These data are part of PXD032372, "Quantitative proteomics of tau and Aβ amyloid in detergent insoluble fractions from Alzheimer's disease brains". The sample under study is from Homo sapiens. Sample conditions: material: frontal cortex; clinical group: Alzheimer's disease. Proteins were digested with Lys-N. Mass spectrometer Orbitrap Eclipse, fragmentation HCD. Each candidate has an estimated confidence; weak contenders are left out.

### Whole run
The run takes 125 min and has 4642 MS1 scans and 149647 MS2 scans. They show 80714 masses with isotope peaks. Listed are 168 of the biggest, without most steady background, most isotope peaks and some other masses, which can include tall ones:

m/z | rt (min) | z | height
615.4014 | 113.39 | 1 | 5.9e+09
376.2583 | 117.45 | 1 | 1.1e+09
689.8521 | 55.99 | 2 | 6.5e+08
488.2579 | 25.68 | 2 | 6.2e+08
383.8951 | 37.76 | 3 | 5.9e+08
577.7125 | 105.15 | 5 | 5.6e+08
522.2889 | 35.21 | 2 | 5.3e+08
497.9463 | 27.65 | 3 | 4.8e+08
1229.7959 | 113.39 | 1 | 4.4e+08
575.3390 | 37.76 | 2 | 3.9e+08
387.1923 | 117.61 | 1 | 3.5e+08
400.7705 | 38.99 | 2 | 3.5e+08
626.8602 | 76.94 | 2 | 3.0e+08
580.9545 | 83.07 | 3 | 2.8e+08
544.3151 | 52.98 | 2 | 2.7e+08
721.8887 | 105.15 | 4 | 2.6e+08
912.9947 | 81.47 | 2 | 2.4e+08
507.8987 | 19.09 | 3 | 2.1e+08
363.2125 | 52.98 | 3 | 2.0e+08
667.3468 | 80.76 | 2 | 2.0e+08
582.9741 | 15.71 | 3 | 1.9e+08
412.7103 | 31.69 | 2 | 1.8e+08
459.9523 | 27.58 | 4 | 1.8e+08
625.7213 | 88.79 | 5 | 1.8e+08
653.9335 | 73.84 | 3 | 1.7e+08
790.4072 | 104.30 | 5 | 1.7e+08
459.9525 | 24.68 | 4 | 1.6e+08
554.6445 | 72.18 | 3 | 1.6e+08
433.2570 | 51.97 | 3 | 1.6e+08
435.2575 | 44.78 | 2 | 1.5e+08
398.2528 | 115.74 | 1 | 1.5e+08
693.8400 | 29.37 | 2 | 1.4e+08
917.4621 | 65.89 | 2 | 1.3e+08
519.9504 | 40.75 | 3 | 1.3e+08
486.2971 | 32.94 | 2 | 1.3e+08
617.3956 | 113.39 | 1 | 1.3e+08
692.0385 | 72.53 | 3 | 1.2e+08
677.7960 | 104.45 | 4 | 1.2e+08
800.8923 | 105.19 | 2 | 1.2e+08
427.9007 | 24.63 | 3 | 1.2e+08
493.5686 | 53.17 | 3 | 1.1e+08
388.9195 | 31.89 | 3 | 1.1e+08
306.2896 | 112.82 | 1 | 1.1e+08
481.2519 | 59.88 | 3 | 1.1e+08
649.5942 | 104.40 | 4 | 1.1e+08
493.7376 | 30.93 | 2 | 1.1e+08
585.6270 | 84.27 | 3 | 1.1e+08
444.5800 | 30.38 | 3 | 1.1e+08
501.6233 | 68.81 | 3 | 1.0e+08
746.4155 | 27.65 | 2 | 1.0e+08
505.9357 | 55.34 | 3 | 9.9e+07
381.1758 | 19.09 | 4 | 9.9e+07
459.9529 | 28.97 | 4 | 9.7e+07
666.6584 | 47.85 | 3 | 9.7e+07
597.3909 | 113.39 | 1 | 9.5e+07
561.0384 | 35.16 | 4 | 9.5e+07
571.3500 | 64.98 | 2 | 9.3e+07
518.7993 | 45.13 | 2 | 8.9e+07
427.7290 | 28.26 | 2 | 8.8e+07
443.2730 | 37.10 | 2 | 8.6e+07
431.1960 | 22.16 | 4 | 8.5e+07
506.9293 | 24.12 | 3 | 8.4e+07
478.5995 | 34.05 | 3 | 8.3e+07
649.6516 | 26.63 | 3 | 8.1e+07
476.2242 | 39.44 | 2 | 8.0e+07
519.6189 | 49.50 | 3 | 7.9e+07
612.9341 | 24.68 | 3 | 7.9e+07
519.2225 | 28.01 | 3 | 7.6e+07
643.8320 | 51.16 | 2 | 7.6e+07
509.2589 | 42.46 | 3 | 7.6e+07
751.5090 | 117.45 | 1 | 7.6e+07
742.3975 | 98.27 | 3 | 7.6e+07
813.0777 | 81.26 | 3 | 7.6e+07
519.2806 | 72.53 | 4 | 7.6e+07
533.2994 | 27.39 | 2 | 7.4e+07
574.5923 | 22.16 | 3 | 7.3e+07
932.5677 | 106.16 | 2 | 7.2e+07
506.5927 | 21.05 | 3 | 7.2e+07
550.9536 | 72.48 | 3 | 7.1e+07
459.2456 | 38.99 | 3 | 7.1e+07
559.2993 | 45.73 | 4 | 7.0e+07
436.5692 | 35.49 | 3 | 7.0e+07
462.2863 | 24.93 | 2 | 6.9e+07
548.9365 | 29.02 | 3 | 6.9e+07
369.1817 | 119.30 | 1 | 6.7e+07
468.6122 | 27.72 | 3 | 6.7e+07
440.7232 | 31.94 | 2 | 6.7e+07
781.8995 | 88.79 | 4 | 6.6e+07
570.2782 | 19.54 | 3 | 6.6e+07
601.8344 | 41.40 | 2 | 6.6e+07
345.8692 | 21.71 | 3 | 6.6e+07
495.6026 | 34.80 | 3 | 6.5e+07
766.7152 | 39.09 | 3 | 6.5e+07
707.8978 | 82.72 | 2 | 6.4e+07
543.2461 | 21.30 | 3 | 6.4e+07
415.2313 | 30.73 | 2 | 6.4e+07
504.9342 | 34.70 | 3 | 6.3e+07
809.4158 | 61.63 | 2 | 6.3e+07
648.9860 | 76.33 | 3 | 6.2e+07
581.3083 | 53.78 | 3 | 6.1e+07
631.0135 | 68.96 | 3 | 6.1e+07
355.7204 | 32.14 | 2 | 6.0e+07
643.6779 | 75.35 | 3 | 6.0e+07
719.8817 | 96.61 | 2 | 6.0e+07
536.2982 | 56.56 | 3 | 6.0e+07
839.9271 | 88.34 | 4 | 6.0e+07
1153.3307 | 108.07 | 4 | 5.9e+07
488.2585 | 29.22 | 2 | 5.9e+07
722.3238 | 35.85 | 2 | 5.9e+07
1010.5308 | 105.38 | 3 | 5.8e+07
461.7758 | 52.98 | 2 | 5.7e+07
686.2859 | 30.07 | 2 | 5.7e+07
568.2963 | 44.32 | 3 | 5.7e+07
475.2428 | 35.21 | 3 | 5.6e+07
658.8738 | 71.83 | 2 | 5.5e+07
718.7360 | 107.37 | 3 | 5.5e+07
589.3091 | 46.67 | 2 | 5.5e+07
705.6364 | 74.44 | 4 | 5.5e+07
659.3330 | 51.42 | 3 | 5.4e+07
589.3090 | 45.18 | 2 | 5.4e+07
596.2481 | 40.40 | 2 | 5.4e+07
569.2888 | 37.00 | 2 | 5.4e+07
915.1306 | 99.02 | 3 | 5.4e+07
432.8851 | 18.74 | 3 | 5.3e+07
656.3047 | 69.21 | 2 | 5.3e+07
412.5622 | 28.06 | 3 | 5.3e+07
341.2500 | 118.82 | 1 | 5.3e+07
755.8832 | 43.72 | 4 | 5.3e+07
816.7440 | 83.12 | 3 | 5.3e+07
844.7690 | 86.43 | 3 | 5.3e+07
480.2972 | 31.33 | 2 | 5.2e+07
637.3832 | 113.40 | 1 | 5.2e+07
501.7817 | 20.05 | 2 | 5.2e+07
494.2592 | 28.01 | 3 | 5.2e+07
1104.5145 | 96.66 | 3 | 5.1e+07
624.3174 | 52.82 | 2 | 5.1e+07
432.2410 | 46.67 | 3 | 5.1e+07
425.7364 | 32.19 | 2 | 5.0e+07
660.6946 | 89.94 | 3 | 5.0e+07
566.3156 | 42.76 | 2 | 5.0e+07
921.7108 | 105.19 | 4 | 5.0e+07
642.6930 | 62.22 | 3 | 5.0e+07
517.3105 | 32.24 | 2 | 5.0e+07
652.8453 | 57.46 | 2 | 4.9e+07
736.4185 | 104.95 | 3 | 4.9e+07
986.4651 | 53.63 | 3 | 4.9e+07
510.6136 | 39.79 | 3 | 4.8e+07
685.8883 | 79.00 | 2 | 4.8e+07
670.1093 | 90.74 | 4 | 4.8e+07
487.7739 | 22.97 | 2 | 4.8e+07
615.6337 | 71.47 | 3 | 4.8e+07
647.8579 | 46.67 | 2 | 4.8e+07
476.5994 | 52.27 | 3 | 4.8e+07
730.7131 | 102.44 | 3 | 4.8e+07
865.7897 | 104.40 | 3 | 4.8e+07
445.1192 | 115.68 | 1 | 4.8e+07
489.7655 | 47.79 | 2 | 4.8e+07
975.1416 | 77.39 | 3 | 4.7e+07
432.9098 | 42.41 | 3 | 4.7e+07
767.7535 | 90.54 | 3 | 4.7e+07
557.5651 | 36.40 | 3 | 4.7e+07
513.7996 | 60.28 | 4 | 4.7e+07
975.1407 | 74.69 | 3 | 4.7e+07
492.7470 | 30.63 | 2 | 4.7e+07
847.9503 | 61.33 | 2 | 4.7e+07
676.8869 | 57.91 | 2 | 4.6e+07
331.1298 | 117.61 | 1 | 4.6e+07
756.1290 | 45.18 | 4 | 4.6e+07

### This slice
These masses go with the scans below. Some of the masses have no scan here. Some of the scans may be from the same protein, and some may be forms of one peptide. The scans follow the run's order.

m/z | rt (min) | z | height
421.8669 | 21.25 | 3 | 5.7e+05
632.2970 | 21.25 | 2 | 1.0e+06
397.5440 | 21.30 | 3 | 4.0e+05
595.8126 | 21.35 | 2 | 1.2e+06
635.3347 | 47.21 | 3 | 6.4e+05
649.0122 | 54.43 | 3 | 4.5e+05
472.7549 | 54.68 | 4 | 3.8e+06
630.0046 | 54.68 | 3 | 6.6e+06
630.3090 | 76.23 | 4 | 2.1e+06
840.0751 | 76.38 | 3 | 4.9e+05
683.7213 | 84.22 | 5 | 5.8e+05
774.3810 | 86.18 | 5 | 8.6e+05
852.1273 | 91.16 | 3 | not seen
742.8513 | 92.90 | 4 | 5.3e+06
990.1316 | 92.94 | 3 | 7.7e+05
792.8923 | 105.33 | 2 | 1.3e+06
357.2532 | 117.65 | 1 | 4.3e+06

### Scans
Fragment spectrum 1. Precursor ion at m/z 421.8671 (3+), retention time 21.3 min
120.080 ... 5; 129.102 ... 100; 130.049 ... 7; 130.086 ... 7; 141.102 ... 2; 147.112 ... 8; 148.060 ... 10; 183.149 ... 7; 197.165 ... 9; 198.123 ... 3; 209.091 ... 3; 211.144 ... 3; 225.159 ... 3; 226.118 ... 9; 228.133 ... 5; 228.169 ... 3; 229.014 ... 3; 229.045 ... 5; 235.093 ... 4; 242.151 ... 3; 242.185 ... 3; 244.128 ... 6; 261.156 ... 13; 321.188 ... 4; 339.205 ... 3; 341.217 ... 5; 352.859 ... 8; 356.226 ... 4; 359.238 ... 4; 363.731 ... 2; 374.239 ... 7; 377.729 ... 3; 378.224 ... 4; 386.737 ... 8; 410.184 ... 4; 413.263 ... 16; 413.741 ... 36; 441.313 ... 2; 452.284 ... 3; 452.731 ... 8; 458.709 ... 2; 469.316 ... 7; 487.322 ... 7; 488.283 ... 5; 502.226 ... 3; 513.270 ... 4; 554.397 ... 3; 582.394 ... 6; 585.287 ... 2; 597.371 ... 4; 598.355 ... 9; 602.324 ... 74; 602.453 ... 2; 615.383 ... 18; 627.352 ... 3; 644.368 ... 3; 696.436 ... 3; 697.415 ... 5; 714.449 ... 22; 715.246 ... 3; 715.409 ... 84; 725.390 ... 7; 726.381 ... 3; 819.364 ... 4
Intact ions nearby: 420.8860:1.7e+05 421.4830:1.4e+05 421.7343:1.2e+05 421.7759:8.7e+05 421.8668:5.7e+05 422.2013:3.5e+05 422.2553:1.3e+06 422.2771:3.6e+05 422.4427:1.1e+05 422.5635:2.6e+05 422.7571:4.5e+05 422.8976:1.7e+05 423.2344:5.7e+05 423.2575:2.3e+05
Peak identities:
m/z 148.060: y1+
m/z 130.049: y1-H2O+
m/z 235.093: y2+
m/z 819.364: b7+
m/z 410.184: b7++
m/z 198.123: b2-H2O+
Best candidate: KSAC(+57.02)KEDIPSE, highly likely, 90%
Source protein: Astrocytic phosphoprotein PEA-15 (PEA15, Q15121)

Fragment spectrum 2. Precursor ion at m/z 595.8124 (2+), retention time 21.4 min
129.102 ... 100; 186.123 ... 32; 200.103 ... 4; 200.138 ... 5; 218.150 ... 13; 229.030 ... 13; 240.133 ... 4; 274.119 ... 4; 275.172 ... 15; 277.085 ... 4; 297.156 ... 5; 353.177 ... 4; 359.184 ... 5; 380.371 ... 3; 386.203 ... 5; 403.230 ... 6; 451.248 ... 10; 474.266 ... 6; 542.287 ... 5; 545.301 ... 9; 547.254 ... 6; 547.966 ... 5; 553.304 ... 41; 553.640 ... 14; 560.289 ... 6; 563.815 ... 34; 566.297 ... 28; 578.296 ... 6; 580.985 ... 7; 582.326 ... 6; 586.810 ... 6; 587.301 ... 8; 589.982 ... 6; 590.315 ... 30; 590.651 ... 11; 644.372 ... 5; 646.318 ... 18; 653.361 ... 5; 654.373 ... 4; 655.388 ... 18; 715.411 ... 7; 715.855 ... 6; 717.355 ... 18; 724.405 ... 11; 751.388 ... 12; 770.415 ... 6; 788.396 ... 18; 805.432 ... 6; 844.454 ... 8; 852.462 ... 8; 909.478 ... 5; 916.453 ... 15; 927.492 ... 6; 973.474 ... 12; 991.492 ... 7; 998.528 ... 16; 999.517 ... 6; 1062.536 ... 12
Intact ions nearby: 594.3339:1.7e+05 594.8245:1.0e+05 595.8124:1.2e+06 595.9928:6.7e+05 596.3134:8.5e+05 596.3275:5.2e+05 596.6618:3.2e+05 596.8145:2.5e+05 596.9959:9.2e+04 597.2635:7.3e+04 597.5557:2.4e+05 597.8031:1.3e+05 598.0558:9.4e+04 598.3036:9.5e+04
Peak identities:
m/z 563.815: precursor-CH4SO++
m/z 717.355: b7+
m/z 788.396: b8+
m/z 646.318: b6+
m/z 998.528: y11-CH4SO+
m/z 916.453: b9+
m/z 275.172: y3+
m/z 218.150: y2+
m/z 1062.536: y11+
m/z 973.474: b10+
m/z 545.301: y6+
m/z 587.301: precursor-NH3++
m/z 852.462: b9-CH4SO+
m/z 844.454: y9+
m/z 715.411: y8+
m/z 991.492: y10+
m/z 547.254: b5+
m/z 586.810: precursor-H2O++
m/z 474.266: y5+
m/z 403.230: y4+
m/z 927.492: y10-CH4SO+
m/z 582.326: b6-CH4SO+
m/z 644.372: y7+
m/z 359.184: b7++
m/z 909.478: b10-CH4SO+
m/z 653.361: b7-CH4SO+
m/z 542.287: b11-H2O++
m/z 386.203: y4-NH3+
m/z 200.138: b2+
Best candidate: KAM(+15.99)EAVAAQGKA, almost certain, 99%
Source protein: Phosphoglycerate mutase 1 (PGAM1, P18669) (or a close relative)

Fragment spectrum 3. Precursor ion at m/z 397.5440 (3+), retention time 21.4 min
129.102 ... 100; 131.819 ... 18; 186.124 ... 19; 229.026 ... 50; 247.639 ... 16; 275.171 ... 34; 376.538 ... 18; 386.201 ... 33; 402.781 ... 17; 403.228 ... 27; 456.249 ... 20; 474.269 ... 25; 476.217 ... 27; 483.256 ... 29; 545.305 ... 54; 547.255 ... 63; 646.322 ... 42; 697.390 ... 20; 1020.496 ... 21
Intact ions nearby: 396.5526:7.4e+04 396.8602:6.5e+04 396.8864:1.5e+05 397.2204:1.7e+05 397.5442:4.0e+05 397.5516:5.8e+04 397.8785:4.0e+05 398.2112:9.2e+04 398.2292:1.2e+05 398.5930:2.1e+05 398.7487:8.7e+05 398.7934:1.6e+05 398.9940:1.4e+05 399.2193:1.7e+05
The same neutral mass as scan 2, in a different charge state and at about the same time. Shared peaks include scan 2's b5+, b6+, y3+, y4+, y5+ and y6+.
Peak identities:
m/z 547.255: b5+
m/z 545.305: y6+
m/z 646.322: b6+
m/z 275.171: y3+
m/z 386.201: y4-NH3+
m/z 483.256: b5-CH4SO+
m/z 476.217: b4+
m/z 403.228: y4+
m/z 474.269: y5+
m/z 186.124: int GK
Best candidate: KAM(+15.99)EAVAAQGKA, almost certain, 99%
Source protein: Phosphoglycerate mutase 1 (PGAM1, P18669) (or a close relative)

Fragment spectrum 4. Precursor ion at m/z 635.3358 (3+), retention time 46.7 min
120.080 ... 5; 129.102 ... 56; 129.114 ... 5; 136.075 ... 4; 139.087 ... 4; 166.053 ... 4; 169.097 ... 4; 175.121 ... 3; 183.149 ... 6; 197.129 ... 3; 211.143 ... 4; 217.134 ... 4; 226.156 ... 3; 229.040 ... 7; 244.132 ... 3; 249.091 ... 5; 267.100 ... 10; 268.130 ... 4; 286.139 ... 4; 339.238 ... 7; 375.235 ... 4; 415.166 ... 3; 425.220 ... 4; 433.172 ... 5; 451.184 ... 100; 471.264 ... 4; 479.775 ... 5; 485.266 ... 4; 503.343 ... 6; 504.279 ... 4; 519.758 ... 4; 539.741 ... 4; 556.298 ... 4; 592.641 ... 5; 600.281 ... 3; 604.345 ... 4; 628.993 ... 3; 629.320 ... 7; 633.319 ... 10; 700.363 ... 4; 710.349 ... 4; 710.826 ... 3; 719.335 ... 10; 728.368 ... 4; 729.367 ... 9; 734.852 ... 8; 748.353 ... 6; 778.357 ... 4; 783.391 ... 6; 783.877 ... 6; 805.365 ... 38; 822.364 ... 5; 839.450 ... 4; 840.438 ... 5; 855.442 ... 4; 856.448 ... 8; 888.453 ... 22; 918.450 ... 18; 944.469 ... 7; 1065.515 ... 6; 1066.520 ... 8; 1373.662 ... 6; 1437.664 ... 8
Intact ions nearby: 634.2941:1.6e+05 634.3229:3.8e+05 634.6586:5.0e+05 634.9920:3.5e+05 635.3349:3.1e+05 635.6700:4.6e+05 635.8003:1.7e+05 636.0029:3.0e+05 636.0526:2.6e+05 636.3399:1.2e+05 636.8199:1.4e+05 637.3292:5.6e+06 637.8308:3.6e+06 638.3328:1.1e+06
Peak identities:
m/z 805.365: y7+
m/z 888.453: y15++
m/z 918.450: y8+
m/z 633.319: y5+
m/z 719.335: y12++
m/z 856.448: b15-H2O++
m/z 1066.520: y9+ iso1
m/z 1437.664: y12+
m/z 339.238: b3+
m/z 629.320: precursor-H2O+++
m/z 1373.662: y12-CH4SO+
m/z 748.353: y6+
m/z 1065.515: y9+
m/z 783.391: y13++
m/z 129.114: Imm-R
m/z 592.641: y15+++
m/z 120.080: Imm-F
m/z 504.279: y4+
m/z 485.266: b8-NH3++
m/z 375.235: y3+
m/z 286.139: int LGD
m/z 226.156: b2+
m/z 175.121: y1+
m/z 710.826: y12-NH3++
m/z 244.132: y4-NH3++
Best candidate: KPIKPM(+15.99)QFLGDEETVR, almost certain, 99%
Source protein: Phosphoglycerate mutase 1 (PGAM1, P18669)

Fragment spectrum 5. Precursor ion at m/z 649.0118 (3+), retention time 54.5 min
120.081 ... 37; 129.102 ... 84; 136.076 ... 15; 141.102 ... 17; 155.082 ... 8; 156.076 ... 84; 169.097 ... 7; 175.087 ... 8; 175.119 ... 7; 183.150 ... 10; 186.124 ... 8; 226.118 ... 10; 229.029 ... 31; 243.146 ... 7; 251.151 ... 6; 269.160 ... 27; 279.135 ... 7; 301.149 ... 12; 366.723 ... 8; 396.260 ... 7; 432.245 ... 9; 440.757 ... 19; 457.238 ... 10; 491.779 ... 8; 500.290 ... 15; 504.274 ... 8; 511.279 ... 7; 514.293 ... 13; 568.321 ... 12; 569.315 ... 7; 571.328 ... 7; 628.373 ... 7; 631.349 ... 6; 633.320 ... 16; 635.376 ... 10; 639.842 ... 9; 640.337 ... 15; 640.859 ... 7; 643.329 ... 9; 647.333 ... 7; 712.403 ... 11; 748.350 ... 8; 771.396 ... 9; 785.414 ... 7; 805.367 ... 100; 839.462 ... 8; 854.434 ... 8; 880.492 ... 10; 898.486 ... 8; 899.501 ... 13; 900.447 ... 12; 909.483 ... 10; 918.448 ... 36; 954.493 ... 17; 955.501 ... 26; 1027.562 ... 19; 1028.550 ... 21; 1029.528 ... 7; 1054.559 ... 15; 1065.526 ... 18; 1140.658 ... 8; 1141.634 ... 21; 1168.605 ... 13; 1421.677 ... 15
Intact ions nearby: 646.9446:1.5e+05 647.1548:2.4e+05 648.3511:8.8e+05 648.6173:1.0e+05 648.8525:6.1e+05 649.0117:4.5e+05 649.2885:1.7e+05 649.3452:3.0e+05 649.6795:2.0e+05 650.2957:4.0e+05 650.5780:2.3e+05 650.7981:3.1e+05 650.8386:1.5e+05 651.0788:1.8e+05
Peak identities:
m/z 805.367: y7+
m/z 120.081: Imm-F
m/z 918.448: y8+
m/z 1027.562: b8+
m/z 440.757: b7++
m/z 1065.526: y9+
m/z 633.320: y5+
m/z 1421.677: y12+
m/z 514.293: b8++
m/z 900.447: y8-H2O+
m/z 880.492: b7+
m/z 643.329: precursor-NH3+++
m/z 432.245: b7-NH3++
m/z 1140.658: b9+
m/z 748.350: y6+
m/z 504.274: y4+
m/z 175.119: y1+
m/z 396.260: b3+
Best candidate: K(+57.02)PIKPMQFLGDEETVR, less likely, 35% or (+57.02)-KPIKPMQFLGDEETVR, less likely, 35% or KPIK(+57.02)PMQFLGDEETVR, less likely, 5%
Too few site-determining ions to place the modification firmly.
Source protein: Phosphoglycerate mutase 1 (PGAM1, P18669), if the peptide is right

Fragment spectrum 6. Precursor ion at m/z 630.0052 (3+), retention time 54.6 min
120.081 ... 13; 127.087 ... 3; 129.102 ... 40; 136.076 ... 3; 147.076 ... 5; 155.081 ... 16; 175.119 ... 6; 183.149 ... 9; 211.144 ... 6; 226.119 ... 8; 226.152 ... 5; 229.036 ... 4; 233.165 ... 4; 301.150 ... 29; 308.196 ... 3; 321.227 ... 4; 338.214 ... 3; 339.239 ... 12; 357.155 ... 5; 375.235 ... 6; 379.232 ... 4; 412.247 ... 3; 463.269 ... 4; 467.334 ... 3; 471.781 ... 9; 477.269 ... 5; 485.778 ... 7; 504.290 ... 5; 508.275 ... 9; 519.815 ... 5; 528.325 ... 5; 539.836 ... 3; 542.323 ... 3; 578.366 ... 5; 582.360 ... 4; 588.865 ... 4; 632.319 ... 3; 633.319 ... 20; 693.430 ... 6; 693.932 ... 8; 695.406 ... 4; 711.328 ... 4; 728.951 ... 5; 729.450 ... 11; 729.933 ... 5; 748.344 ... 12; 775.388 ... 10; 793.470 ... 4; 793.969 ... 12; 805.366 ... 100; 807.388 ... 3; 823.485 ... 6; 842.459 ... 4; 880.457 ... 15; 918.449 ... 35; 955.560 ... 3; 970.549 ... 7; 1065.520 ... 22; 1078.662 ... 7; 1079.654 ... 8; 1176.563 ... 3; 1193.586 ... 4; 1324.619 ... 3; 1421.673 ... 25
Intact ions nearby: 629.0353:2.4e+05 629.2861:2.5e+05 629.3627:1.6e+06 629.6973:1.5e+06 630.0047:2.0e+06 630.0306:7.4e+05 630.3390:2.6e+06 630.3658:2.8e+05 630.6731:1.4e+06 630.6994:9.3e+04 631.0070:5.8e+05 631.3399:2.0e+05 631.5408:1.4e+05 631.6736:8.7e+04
Against scan 4, this peptide measures about 15.99 Da lighter. Recurring here: that scan's b3+, y1+, y3+, y5+, y6+, y7+, y8+ and y9+. Shifted by that mass, divided by the ion's charge: that scan's y12+ to 1421.673, y13++ to 775.388, y15++ to 880.457.
Peak identities:
m/z 805.366: y7+
m/z 918.449: y8+
m/z 1421.673: y12+
m/z 1065.520: y9+
m/z 633.319: y5+
m/z 880.457: y15++
m/z 120.081: Imm-F
m/z 339.239: b3+
m/z 748.344: y6+
m/z 775.388: y13++
m/z 183.149: int PI-CO
m/z 970.549: b8+
m/z 485.778: b8++
m/z 175.119: y1+
m/z 823.485: b7+
m/z 375.235: y3+
m/z 211.144: int PI
m/z 477.269: b8-NH3++
m/z 226.152: b2+
m/z 1193.586: y10+
m/z 321.227: b3-H2O+
m/z 467.334: b4+
m/z 1176.563: y10-NH3+
m/z 412.247: b7++
m/z 542.323: b9++
m/z 1324.619: y11+
Best candidate: KPIKPMQFLGDEETVR, almost certain, 99%
Source protein: Phosphoglycerate mutase 1 (PGAM1, P18669)

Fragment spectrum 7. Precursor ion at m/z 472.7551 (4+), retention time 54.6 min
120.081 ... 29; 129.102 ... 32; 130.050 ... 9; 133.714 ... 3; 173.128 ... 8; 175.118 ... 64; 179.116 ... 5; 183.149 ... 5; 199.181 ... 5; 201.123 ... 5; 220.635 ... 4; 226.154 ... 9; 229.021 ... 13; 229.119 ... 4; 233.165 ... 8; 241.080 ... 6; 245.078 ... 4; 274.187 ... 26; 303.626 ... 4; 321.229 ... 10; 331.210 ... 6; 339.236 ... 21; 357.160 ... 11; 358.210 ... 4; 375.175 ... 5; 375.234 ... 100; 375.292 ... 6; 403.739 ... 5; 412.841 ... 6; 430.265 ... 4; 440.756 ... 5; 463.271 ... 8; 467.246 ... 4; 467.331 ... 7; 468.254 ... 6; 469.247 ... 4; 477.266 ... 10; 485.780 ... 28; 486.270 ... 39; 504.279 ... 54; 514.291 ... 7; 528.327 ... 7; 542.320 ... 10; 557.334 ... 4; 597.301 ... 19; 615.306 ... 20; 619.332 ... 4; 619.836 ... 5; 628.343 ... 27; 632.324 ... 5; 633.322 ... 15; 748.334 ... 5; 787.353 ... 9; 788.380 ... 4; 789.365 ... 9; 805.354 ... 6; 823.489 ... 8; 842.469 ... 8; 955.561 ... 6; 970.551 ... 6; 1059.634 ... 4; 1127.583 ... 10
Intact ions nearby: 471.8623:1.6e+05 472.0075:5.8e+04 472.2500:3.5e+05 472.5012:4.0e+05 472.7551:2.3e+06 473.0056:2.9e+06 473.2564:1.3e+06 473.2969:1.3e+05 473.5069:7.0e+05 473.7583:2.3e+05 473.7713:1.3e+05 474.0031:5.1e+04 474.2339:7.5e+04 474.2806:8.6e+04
The same neutral mass as scan 6, at another charge and at about the same time. The peaks in common include scan 6's b8+, b8++, b9++, y1+, y3+, y5+, y6+ and y7+.
Peak identities:
m/z 375.234: y3+
m/z 175.118: y1+
m/z 504.279: y4+
m/z 486.270: y4-H2O+
m/z 120.081: Imm-F
m/z 485.780: b8++
m/z 628.343: b11++
m/z 274.187: y2+
m/z 339.236: b3+
m/z 615.306: y5-H2O+
m/z 597.301: y10++
m/z 633.322: y5+
m/z 357.160: int PMQ
m/z 321.229: b3-H2O+
m/z 477.266: b8-NH3++
m/z 542.320: b9++
m/z 787.353: y7-H2O+
m/z 226.154: b2+
m/z 173.128: int TV-CO
m/z 823.489: b7+
m/z 467.331: b4+
m/z 468.254: precursor-H2O++++
m/z 805.354: y7+
m/z 970.551: b8+
m/z 179.116: y3-H2O++
m/z 403.739: b7-NH3++
m/z 748.334: y6+
m/z 201.123: int TV
m/z 619.836: b11-NH3++
m/z 245.078: int DE
m/z 619.332: b11-H2O++
m/z 358.210: y3-NH3+
Best candidate: KPIKPMQFLGDEETVR, almost certain, 99%
Source protein: Phosphoglycerate mutase 1 (PGAM1, P18669)

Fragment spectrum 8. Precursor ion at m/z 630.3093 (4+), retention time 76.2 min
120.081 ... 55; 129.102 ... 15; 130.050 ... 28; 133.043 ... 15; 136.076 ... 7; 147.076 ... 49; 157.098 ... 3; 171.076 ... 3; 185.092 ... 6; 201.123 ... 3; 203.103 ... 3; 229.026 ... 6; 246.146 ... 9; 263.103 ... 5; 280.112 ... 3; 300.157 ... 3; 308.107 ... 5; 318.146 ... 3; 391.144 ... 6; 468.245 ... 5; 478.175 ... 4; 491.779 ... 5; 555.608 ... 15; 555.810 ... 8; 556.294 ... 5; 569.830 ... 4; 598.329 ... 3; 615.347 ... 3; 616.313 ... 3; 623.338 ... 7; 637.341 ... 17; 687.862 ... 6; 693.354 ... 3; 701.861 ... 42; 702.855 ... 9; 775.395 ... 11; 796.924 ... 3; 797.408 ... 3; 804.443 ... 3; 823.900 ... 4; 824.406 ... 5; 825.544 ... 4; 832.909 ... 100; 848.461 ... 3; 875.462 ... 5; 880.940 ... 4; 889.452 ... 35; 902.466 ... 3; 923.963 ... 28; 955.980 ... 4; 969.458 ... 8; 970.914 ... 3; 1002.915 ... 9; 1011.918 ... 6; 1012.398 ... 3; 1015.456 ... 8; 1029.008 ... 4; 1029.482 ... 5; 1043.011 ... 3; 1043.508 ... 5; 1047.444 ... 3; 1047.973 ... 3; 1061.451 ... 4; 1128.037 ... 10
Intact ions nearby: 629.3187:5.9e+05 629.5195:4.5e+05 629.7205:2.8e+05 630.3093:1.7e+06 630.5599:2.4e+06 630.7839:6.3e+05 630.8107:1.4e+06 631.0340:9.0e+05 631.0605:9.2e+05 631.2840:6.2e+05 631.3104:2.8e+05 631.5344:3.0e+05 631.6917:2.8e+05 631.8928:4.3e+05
Peak identities:
m/z 832.909: b15++
m/z 120.081: Imm-F
m/z 147.076: y1+
m/z 701.861: b13++
m/z 889.452: b16++
m/z 130.050: y1-NH3+
m/z 637.341: b12++
m/z 133.043: Imm-C(cam)
m/z 555.608: b15+++
m/z 775.395: b14++
m/z 1128.037: b20-H2O++
m/z 246.146: y2+
m/z 555.810: b11++
m/z 969.458: b17++
m/z 136.076: Imm-Y
m/z 263.103: int FD
m/z 1043.508: b18++ iso1
m/z 824.406: b15-H2O++ iso1
m/z 491.779: b9++
m/z 308.107: int C(+57.02)F
m/z 468.245: b13+++
m/z 823.900: b15-H2O++
m/z 880.940: b16-NH3++
m/z 280.112: int C(+57.02)F-CO
m/z 1043.011: b18++
m/z 693.354: b13-NH3++
Best candidate: KRGGQALRDAGYEFDIC(+57.02)FTSVQ, almost certain, 99%
Source protein: Phosphoglycerate mutase 1 (PGAM1, P18669)

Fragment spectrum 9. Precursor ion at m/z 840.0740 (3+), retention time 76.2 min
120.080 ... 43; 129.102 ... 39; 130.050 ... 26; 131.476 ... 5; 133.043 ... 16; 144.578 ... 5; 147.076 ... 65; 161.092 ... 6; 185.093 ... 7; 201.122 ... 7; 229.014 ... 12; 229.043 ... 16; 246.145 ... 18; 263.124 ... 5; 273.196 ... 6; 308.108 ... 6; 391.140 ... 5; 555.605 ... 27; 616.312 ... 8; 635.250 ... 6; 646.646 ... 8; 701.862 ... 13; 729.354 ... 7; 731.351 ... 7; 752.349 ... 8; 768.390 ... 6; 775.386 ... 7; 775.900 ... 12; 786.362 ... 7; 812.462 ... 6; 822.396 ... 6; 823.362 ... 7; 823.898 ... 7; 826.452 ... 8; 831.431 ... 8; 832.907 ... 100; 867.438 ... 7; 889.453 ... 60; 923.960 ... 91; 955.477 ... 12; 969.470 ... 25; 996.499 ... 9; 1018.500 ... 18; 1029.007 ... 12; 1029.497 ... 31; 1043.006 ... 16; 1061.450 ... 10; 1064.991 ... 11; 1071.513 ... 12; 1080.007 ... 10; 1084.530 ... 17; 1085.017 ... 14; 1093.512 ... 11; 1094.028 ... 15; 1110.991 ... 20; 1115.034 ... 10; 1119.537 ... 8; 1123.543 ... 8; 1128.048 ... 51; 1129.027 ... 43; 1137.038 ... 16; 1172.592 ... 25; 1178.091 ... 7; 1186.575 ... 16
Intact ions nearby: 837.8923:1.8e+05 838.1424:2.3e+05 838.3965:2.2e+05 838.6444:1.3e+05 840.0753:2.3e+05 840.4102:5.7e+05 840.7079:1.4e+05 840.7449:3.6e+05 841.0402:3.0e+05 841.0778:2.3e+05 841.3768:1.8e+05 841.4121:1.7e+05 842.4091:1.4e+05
Same neutral mass as scan 8, at another charge and at about the same time. Shared peaks include scan 8's b13++, b14++, b15++, b16++, b17++, b18++, y1+ and y2+.
Peak identities:
m/z 832.907: b15++
m/z 147.076: y1+
m/z 889.453: b16++
m/z 1128.048: b20-H2O++
m/z 120.080: Imm-F
m/z 130.050: y1-NH3+
m/z 969.470: b17++
m/z 246.145: y2+
m/z 1084.530: b19-H2O++
m/z 1186.575: b21++
m/z 133.043: Imm-C(cam)
m/z 1043.006: b18++
m/z 1137.038: b20++
m/z 1085.017: b19-NH3++
m/z 701.862: b13++
m/z 1093.512: b19++
m/z 1080.007: y19-H2O++
m/z 775.386: b14++
m/z 823.898: b15-H2O++
m/z 308.108: int C(+57.02)F
Best candidate: KRGGQALRDAGYEFDIC(+57.02)FTSVQ, highly likely, 90%
Source protein: Phosphoglycerate mutase 1 (PGAM1, P18669)

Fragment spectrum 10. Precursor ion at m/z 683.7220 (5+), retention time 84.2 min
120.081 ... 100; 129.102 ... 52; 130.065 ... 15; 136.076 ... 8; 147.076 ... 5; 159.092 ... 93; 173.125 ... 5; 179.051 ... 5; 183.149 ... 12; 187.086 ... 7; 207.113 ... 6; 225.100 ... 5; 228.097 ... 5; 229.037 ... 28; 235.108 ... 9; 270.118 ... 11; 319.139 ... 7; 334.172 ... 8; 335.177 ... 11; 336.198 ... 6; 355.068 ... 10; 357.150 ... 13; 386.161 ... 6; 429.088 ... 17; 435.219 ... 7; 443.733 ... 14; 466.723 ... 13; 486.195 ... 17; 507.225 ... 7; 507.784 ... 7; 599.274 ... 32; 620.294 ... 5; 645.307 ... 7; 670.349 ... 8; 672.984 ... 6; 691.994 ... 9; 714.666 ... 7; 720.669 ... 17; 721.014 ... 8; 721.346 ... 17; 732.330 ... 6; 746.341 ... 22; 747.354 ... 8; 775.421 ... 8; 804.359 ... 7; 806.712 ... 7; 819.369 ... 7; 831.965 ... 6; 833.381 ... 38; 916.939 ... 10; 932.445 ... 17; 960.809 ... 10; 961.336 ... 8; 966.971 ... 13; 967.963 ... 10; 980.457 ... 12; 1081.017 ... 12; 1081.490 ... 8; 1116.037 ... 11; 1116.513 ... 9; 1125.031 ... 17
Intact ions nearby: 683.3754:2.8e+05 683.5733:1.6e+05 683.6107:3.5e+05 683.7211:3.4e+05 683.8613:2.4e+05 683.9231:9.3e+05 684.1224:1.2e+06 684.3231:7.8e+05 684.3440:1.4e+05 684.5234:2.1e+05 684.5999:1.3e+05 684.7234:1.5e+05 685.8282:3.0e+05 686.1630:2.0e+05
Peak identities:
m/z 120.081: Imm-F
m/z 159.092: Imm-W
m/z 833.381: y7+
m/z 599.274: y5+
m/z 746.341: y6+
m/z 1125.031: b21++
m/z 932.445: b8+
m/z 486.195: y4+
m/z 966.971: b17++
m/z 357.150: y3+
m/z 466.723: b8++
m/z 1081.017: b20-NH3++
m/z 980.457: y8+
m/z 270.118: y2+
m/z 1116.037: b21-H2O++
m/z 1116.513: b10+
m/z 235.108: int FS
m/z 819.369: b7+
m/z 207.113: int FS-CO
Best candidate: KSAC(+57.02)KEDIPSEKSEEITTGSAWFSFLESHN, highly likely, 90%
Source protein: Astrocytic phosphoprotein PEA-15 (PEA15, Q15121)

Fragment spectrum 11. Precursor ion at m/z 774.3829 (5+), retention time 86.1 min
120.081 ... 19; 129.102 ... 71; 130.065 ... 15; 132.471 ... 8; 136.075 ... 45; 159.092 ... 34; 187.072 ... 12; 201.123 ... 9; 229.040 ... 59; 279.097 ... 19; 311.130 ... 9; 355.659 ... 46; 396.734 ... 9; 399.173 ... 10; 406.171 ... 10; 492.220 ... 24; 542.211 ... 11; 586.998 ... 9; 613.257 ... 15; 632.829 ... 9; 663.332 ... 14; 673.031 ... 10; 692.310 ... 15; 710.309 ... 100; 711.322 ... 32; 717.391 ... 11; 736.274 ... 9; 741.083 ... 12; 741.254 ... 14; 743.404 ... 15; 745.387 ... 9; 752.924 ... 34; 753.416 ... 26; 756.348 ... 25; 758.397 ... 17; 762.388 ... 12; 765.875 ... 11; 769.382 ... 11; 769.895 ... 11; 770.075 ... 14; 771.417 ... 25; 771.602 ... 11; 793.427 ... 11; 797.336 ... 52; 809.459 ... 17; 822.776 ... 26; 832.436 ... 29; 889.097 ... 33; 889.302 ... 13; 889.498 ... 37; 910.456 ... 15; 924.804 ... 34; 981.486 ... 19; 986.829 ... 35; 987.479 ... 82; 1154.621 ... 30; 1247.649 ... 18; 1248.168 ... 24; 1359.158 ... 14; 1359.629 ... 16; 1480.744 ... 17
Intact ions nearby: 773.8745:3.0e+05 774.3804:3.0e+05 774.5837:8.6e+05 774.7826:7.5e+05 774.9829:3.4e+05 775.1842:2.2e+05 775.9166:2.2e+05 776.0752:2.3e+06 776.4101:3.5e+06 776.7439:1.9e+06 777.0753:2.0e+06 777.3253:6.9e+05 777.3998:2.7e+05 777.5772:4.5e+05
Peak identities:
m/z 710.309: y7+
m/z 797.336: y8+
m/z 355.659: y7++
m/z 136.075: Imm-Y
m/z 986.829: b25+++
m/z 924.804: b23+++
m/z 752.924: b13++
m/z 159.092: Imm-W
m/z 1154.621: b20++
m/z 492.220: int PAGHE
m/z 120.081: Imm-F
m/z 1247.649: b21++
m/z 809.459: b14++
m/z 692.310: y7-H2O+
m/z 613.257: y6+
m/z 770.075: b20+++
m/z 542.211: y5+
m/z 673.031: b17+++
m/z 399.173: y8++
Best candidate: KLVLIRHGESAWNLENRFSGWYDADLSPAGHEEA, highly likely, 90%
Source protein: Phosphoglycerate mutase 1 (PGAM1, P18669)

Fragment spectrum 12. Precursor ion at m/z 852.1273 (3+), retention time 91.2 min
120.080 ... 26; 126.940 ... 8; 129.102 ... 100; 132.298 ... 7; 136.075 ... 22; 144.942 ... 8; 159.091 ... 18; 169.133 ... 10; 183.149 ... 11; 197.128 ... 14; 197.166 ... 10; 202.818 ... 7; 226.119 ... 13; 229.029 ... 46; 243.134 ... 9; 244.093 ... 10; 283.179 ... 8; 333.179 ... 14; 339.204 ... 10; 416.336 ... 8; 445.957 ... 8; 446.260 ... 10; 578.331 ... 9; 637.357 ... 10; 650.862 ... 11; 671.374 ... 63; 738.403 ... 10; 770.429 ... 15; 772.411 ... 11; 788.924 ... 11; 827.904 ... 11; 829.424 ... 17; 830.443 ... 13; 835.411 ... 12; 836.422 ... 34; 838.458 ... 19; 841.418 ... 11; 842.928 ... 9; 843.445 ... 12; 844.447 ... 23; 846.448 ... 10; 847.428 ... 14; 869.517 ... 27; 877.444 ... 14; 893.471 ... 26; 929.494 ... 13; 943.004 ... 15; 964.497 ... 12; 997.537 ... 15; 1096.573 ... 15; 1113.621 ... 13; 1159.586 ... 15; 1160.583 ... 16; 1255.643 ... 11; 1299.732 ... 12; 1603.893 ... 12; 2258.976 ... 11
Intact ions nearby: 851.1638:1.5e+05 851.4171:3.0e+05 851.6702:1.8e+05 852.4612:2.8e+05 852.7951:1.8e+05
Peak identities:
m/z 671.374: y6+
m/z 836.422: b14++
m/z 869.517: b8+
m/z 120.080: Imm-F
m/z 159.091: Imm-W
m/z 770.429: y7+
m/z 333.179: y3+
m/z 1113.621: b10+
m/z 226.119: b2-H2O+
m/z 1299.732: b11+
m/z 843.445: y14++
m/z 1255.643: y11+
m/z 827.904: b14-NH3++
m/z 846.448: precursor-NH3+++
m/z 446.260: y4+
m/z 339.204: int PQI
Best candidate: KDTIARALPFWNEEIVPQIKEG, highly likely, 90%
Source protein: Phosphoglycerate mutase 1 (PGAM1, P18669) (or a close relative)

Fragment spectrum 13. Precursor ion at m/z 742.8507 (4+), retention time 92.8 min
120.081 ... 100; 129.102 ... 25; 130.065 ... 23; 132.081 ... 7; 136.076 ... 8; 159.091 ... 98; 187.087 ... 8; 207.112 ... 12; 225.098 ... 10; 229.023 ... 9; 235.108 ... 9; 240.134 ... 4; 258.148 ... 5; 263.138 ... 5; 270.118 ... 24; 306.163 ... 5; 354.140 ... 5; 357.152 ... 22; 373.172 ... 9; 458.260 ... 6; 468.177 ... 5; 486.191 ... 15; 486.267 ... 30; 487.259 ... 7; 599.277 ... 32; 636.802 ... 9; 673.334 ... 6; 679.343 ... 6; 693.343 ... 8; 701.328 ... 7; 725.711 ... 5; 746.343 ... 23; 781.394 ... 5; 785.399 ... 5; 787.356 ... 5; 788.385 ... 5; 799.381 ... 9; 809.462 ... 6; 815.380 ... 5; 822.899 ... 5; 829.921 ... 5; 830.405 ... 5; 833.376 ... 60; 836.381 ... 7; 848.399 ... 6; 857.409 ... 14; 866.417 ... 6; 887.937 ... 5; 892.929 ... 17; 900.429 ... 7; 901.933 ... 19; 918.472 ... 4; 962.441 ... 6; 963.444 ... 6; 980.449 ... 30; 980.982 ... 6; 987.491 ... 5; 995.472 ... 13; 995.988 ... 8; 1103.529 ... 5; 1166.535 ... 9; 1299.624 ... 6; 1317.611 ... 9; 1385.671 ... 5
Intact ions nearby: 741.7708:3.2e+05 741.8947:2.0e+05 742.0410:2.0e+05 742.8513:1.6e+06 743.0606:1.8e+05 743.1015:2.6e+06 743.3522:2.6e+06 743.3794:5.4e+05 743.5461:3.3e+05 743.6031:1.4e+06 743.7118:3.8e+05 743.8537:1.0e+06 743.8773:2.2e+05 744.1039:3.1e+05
Relative to scan 10, the neutral mass is about 446.20 Da lighter. The peaks in common include that scan's y2+, y3+, y4+, y5+, y6+, y7+ and y8+. Shifted by that mass, divided by the ion's charge: that scan's b7+ to 373.172 (b3+ here), b21++ to 901.933 (b17++ here).
Peak identities:
m/z 120.081: Imm-F
m/z 159.091: Imm-W
m/z 833.376: y7+
m/z 599.277: y5+
m/z 980.449: y8+
m/z 270.118: y2+
m/z 746.343: y6+
m/z 357.152: y3+
m/z 901.933: b17++
m/z 892.929: b17-H2O++
m/z 486.191: y4+
m/z 857.409: b16-H2O++
m/z 207.112: int FS-CO
m/z 225.098: int SH
m/z 799.381: b7+
m/z 1166.535: y9+
m/z 373.172: b3+
m/z 235.108: int FS
m/z 636.802: b11++
m/z 693.343: b12++
m/z 187.087: b3++
m/z 900.429: b24+++
m/z 963.444: y8-H2O+ iso1
m/z 866.417: b16++
m/z 962.441: y8-H2O+
m/z 258.148: b2+
m/z 822.899: b15++
m/z 1385.671: b12+
m/z 354.140: int ESH
m/z 468.177: y4-H2O+
m/z 240.134: b2-H2O+
Best candidate: KEDIPSEKSEEITTGSAWFSFLESHN, almost certain, 99%
Source protein: Astrocytic phosphoprotein PEA-15 (PEA15, Q15121)

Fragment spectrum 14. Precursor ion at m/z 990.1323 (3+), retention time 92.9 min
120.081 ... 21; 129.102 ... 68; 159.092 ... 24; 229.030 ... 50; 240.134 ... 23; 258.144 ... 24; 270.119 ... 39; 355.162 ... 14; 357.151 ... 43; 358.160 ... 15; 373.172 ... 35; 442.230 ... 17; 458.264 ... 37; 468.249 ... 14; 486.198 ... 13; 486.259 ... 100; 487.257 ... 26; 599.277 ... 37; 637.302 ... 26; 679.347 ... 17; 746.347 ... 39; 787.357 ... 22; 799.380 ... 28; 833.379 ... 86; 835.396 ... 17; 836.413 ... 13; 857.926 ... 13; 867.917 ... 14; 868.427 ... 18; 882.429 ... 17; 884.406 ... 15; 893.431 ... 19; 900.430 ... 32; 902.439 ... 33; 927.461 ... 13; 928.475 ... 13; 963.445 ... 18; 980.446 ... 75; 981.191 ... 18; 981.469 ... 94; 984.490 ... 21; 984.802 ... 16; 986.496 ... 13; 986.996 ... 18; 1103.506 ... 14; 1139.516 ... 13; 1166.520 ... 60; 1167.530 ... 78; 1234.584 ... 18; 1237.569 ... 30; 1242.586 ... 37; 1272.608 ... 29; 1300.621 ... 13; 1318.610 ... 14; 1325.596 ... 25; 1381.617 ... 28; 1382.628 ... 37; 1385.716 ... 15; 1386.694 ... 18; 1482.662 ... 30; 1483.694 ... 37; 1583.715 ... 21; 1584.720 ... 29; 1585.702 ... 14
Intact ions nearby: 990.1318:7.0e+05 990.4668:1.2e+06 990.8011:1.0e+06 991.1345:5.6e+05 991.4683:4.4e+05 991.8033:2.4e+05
Same neutral mass as scan 13, at another charge and at about the same time. Recurring here: that scan's y2+, y3+, y4+, y5+, y6+, y7+, y8+ and y9+.
Peak identities:
m/z 486.259: b4+
m/z 833.379: y7+
m/z 1167.530: y9+ iso1
m/z 980.446: y8+
m/z 1166.520: y9+
m/z 357.151: y3+
m/z 270.119: y2+
m/z 746.347: y6+
m/z 458.264: a4+
m/z 599.277: y5+
m/z 1382.628: y12+ iso1
m/z 373.172: b3+
m/z 1237.569: y10+
m/z 1482.662: y13+
m/z 1272.608: b11+
m/z 1584.720: y14+ iso1
m/z 799.380: b7+
m/z 1381.617: y12+
m/z 258.144: b2+
m/z 159.092: Imm-W
m/z 240.134: b2-H2O+
m/z 1583.715: y14+
m/z 120.081: Imm-F
m/z 893.431: b17-NH3++
m/z 442.230: int PSEK
m/z 358.160: int EDI
m/z 468.249: b4-H2O+
m/z 1103.506: b20-NH3++
m/z 355.162: b3-H2O+
m/z 486.198: y4+
Best candidate: KEDIPSEKSEEITTGSAWFSFLESHN, almost certain, 99%
Source protein: Astrocytic phosphoprotein PEA-15 (PEA15, Q15121)

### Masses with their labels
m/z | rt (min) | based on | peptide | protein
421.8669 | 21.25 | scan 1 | KSAC(+57.02)KEDIPSE | PEA15
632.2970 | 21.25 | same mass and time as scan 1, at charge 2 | KSAC(+57.02)KEDIPSE | PEA15
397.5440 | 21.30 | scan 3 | KAM(+15.99)EAVAAQGKA | PGAM1 (or a close relative)
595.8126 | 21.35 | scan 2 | KAM(+15.99)EAVAAQGKA | PGAM1 (or a close relative)
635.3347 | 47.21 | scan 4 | KPIKPM(+15.99)QFLGDEETVR | PGAM1
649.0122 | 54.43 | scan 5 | K(+57.02)PIKPMQFLGDEETVR (only a guess) | PGAM1, if the peptide is right
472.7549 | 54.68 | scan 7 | KPIKPMQFLGDEETVR | PGAM1
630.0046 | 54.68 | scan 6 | KPIKPMQFLGDEETVR | PGAM1
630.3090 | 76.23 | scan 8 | KRGGQALRDAGYEFDIC(+57.02)FTSVQ | PGAM1
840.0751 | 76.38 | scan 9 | KRGGQALRDAGYEFDIC(+57.02)FTSVQ | PGAM1
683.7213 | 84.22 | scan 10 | KSAC(+57.02)KEDIPSEKSEEITTGSAWFSFLESHN | PEA15
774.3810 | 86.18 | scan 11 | KLVLIRHGESAWNLENRFSGWYDADLSPAGHEEA | PGAM1
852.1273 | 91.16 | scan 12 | KDTIARALPFWNEEIVPQIKEG | PGAM1 (or a close relative)
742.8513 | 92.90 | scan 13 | KEDIPSEKSEEITTGSAWFSFLESHN | PEA15
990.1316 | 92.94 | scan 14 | KEDIPSEKSEEITTGSAWFSFLESHN | PEA15
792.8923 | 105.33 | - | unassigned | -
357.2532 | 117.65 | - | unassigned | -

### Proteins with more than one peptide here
- Scans 1, 10, 13 and 14: 3 peptides of Astrocytic phosphoprotein PEA-15 (PEA15, Q15121). These scans cover residues 24-53 of its 130 residues.
- Scans 2, 3, 4, 6, 7, 8, 9, 11 and 12: 5 peptides of Phosphoglycerate mutase 1 (PGAM1, P18669). These scans cover residues 5-60, 157-178 and 225-252 of its 254 residues. 2 of the peptides could also come from a close relative. Scan 5 may belong here too.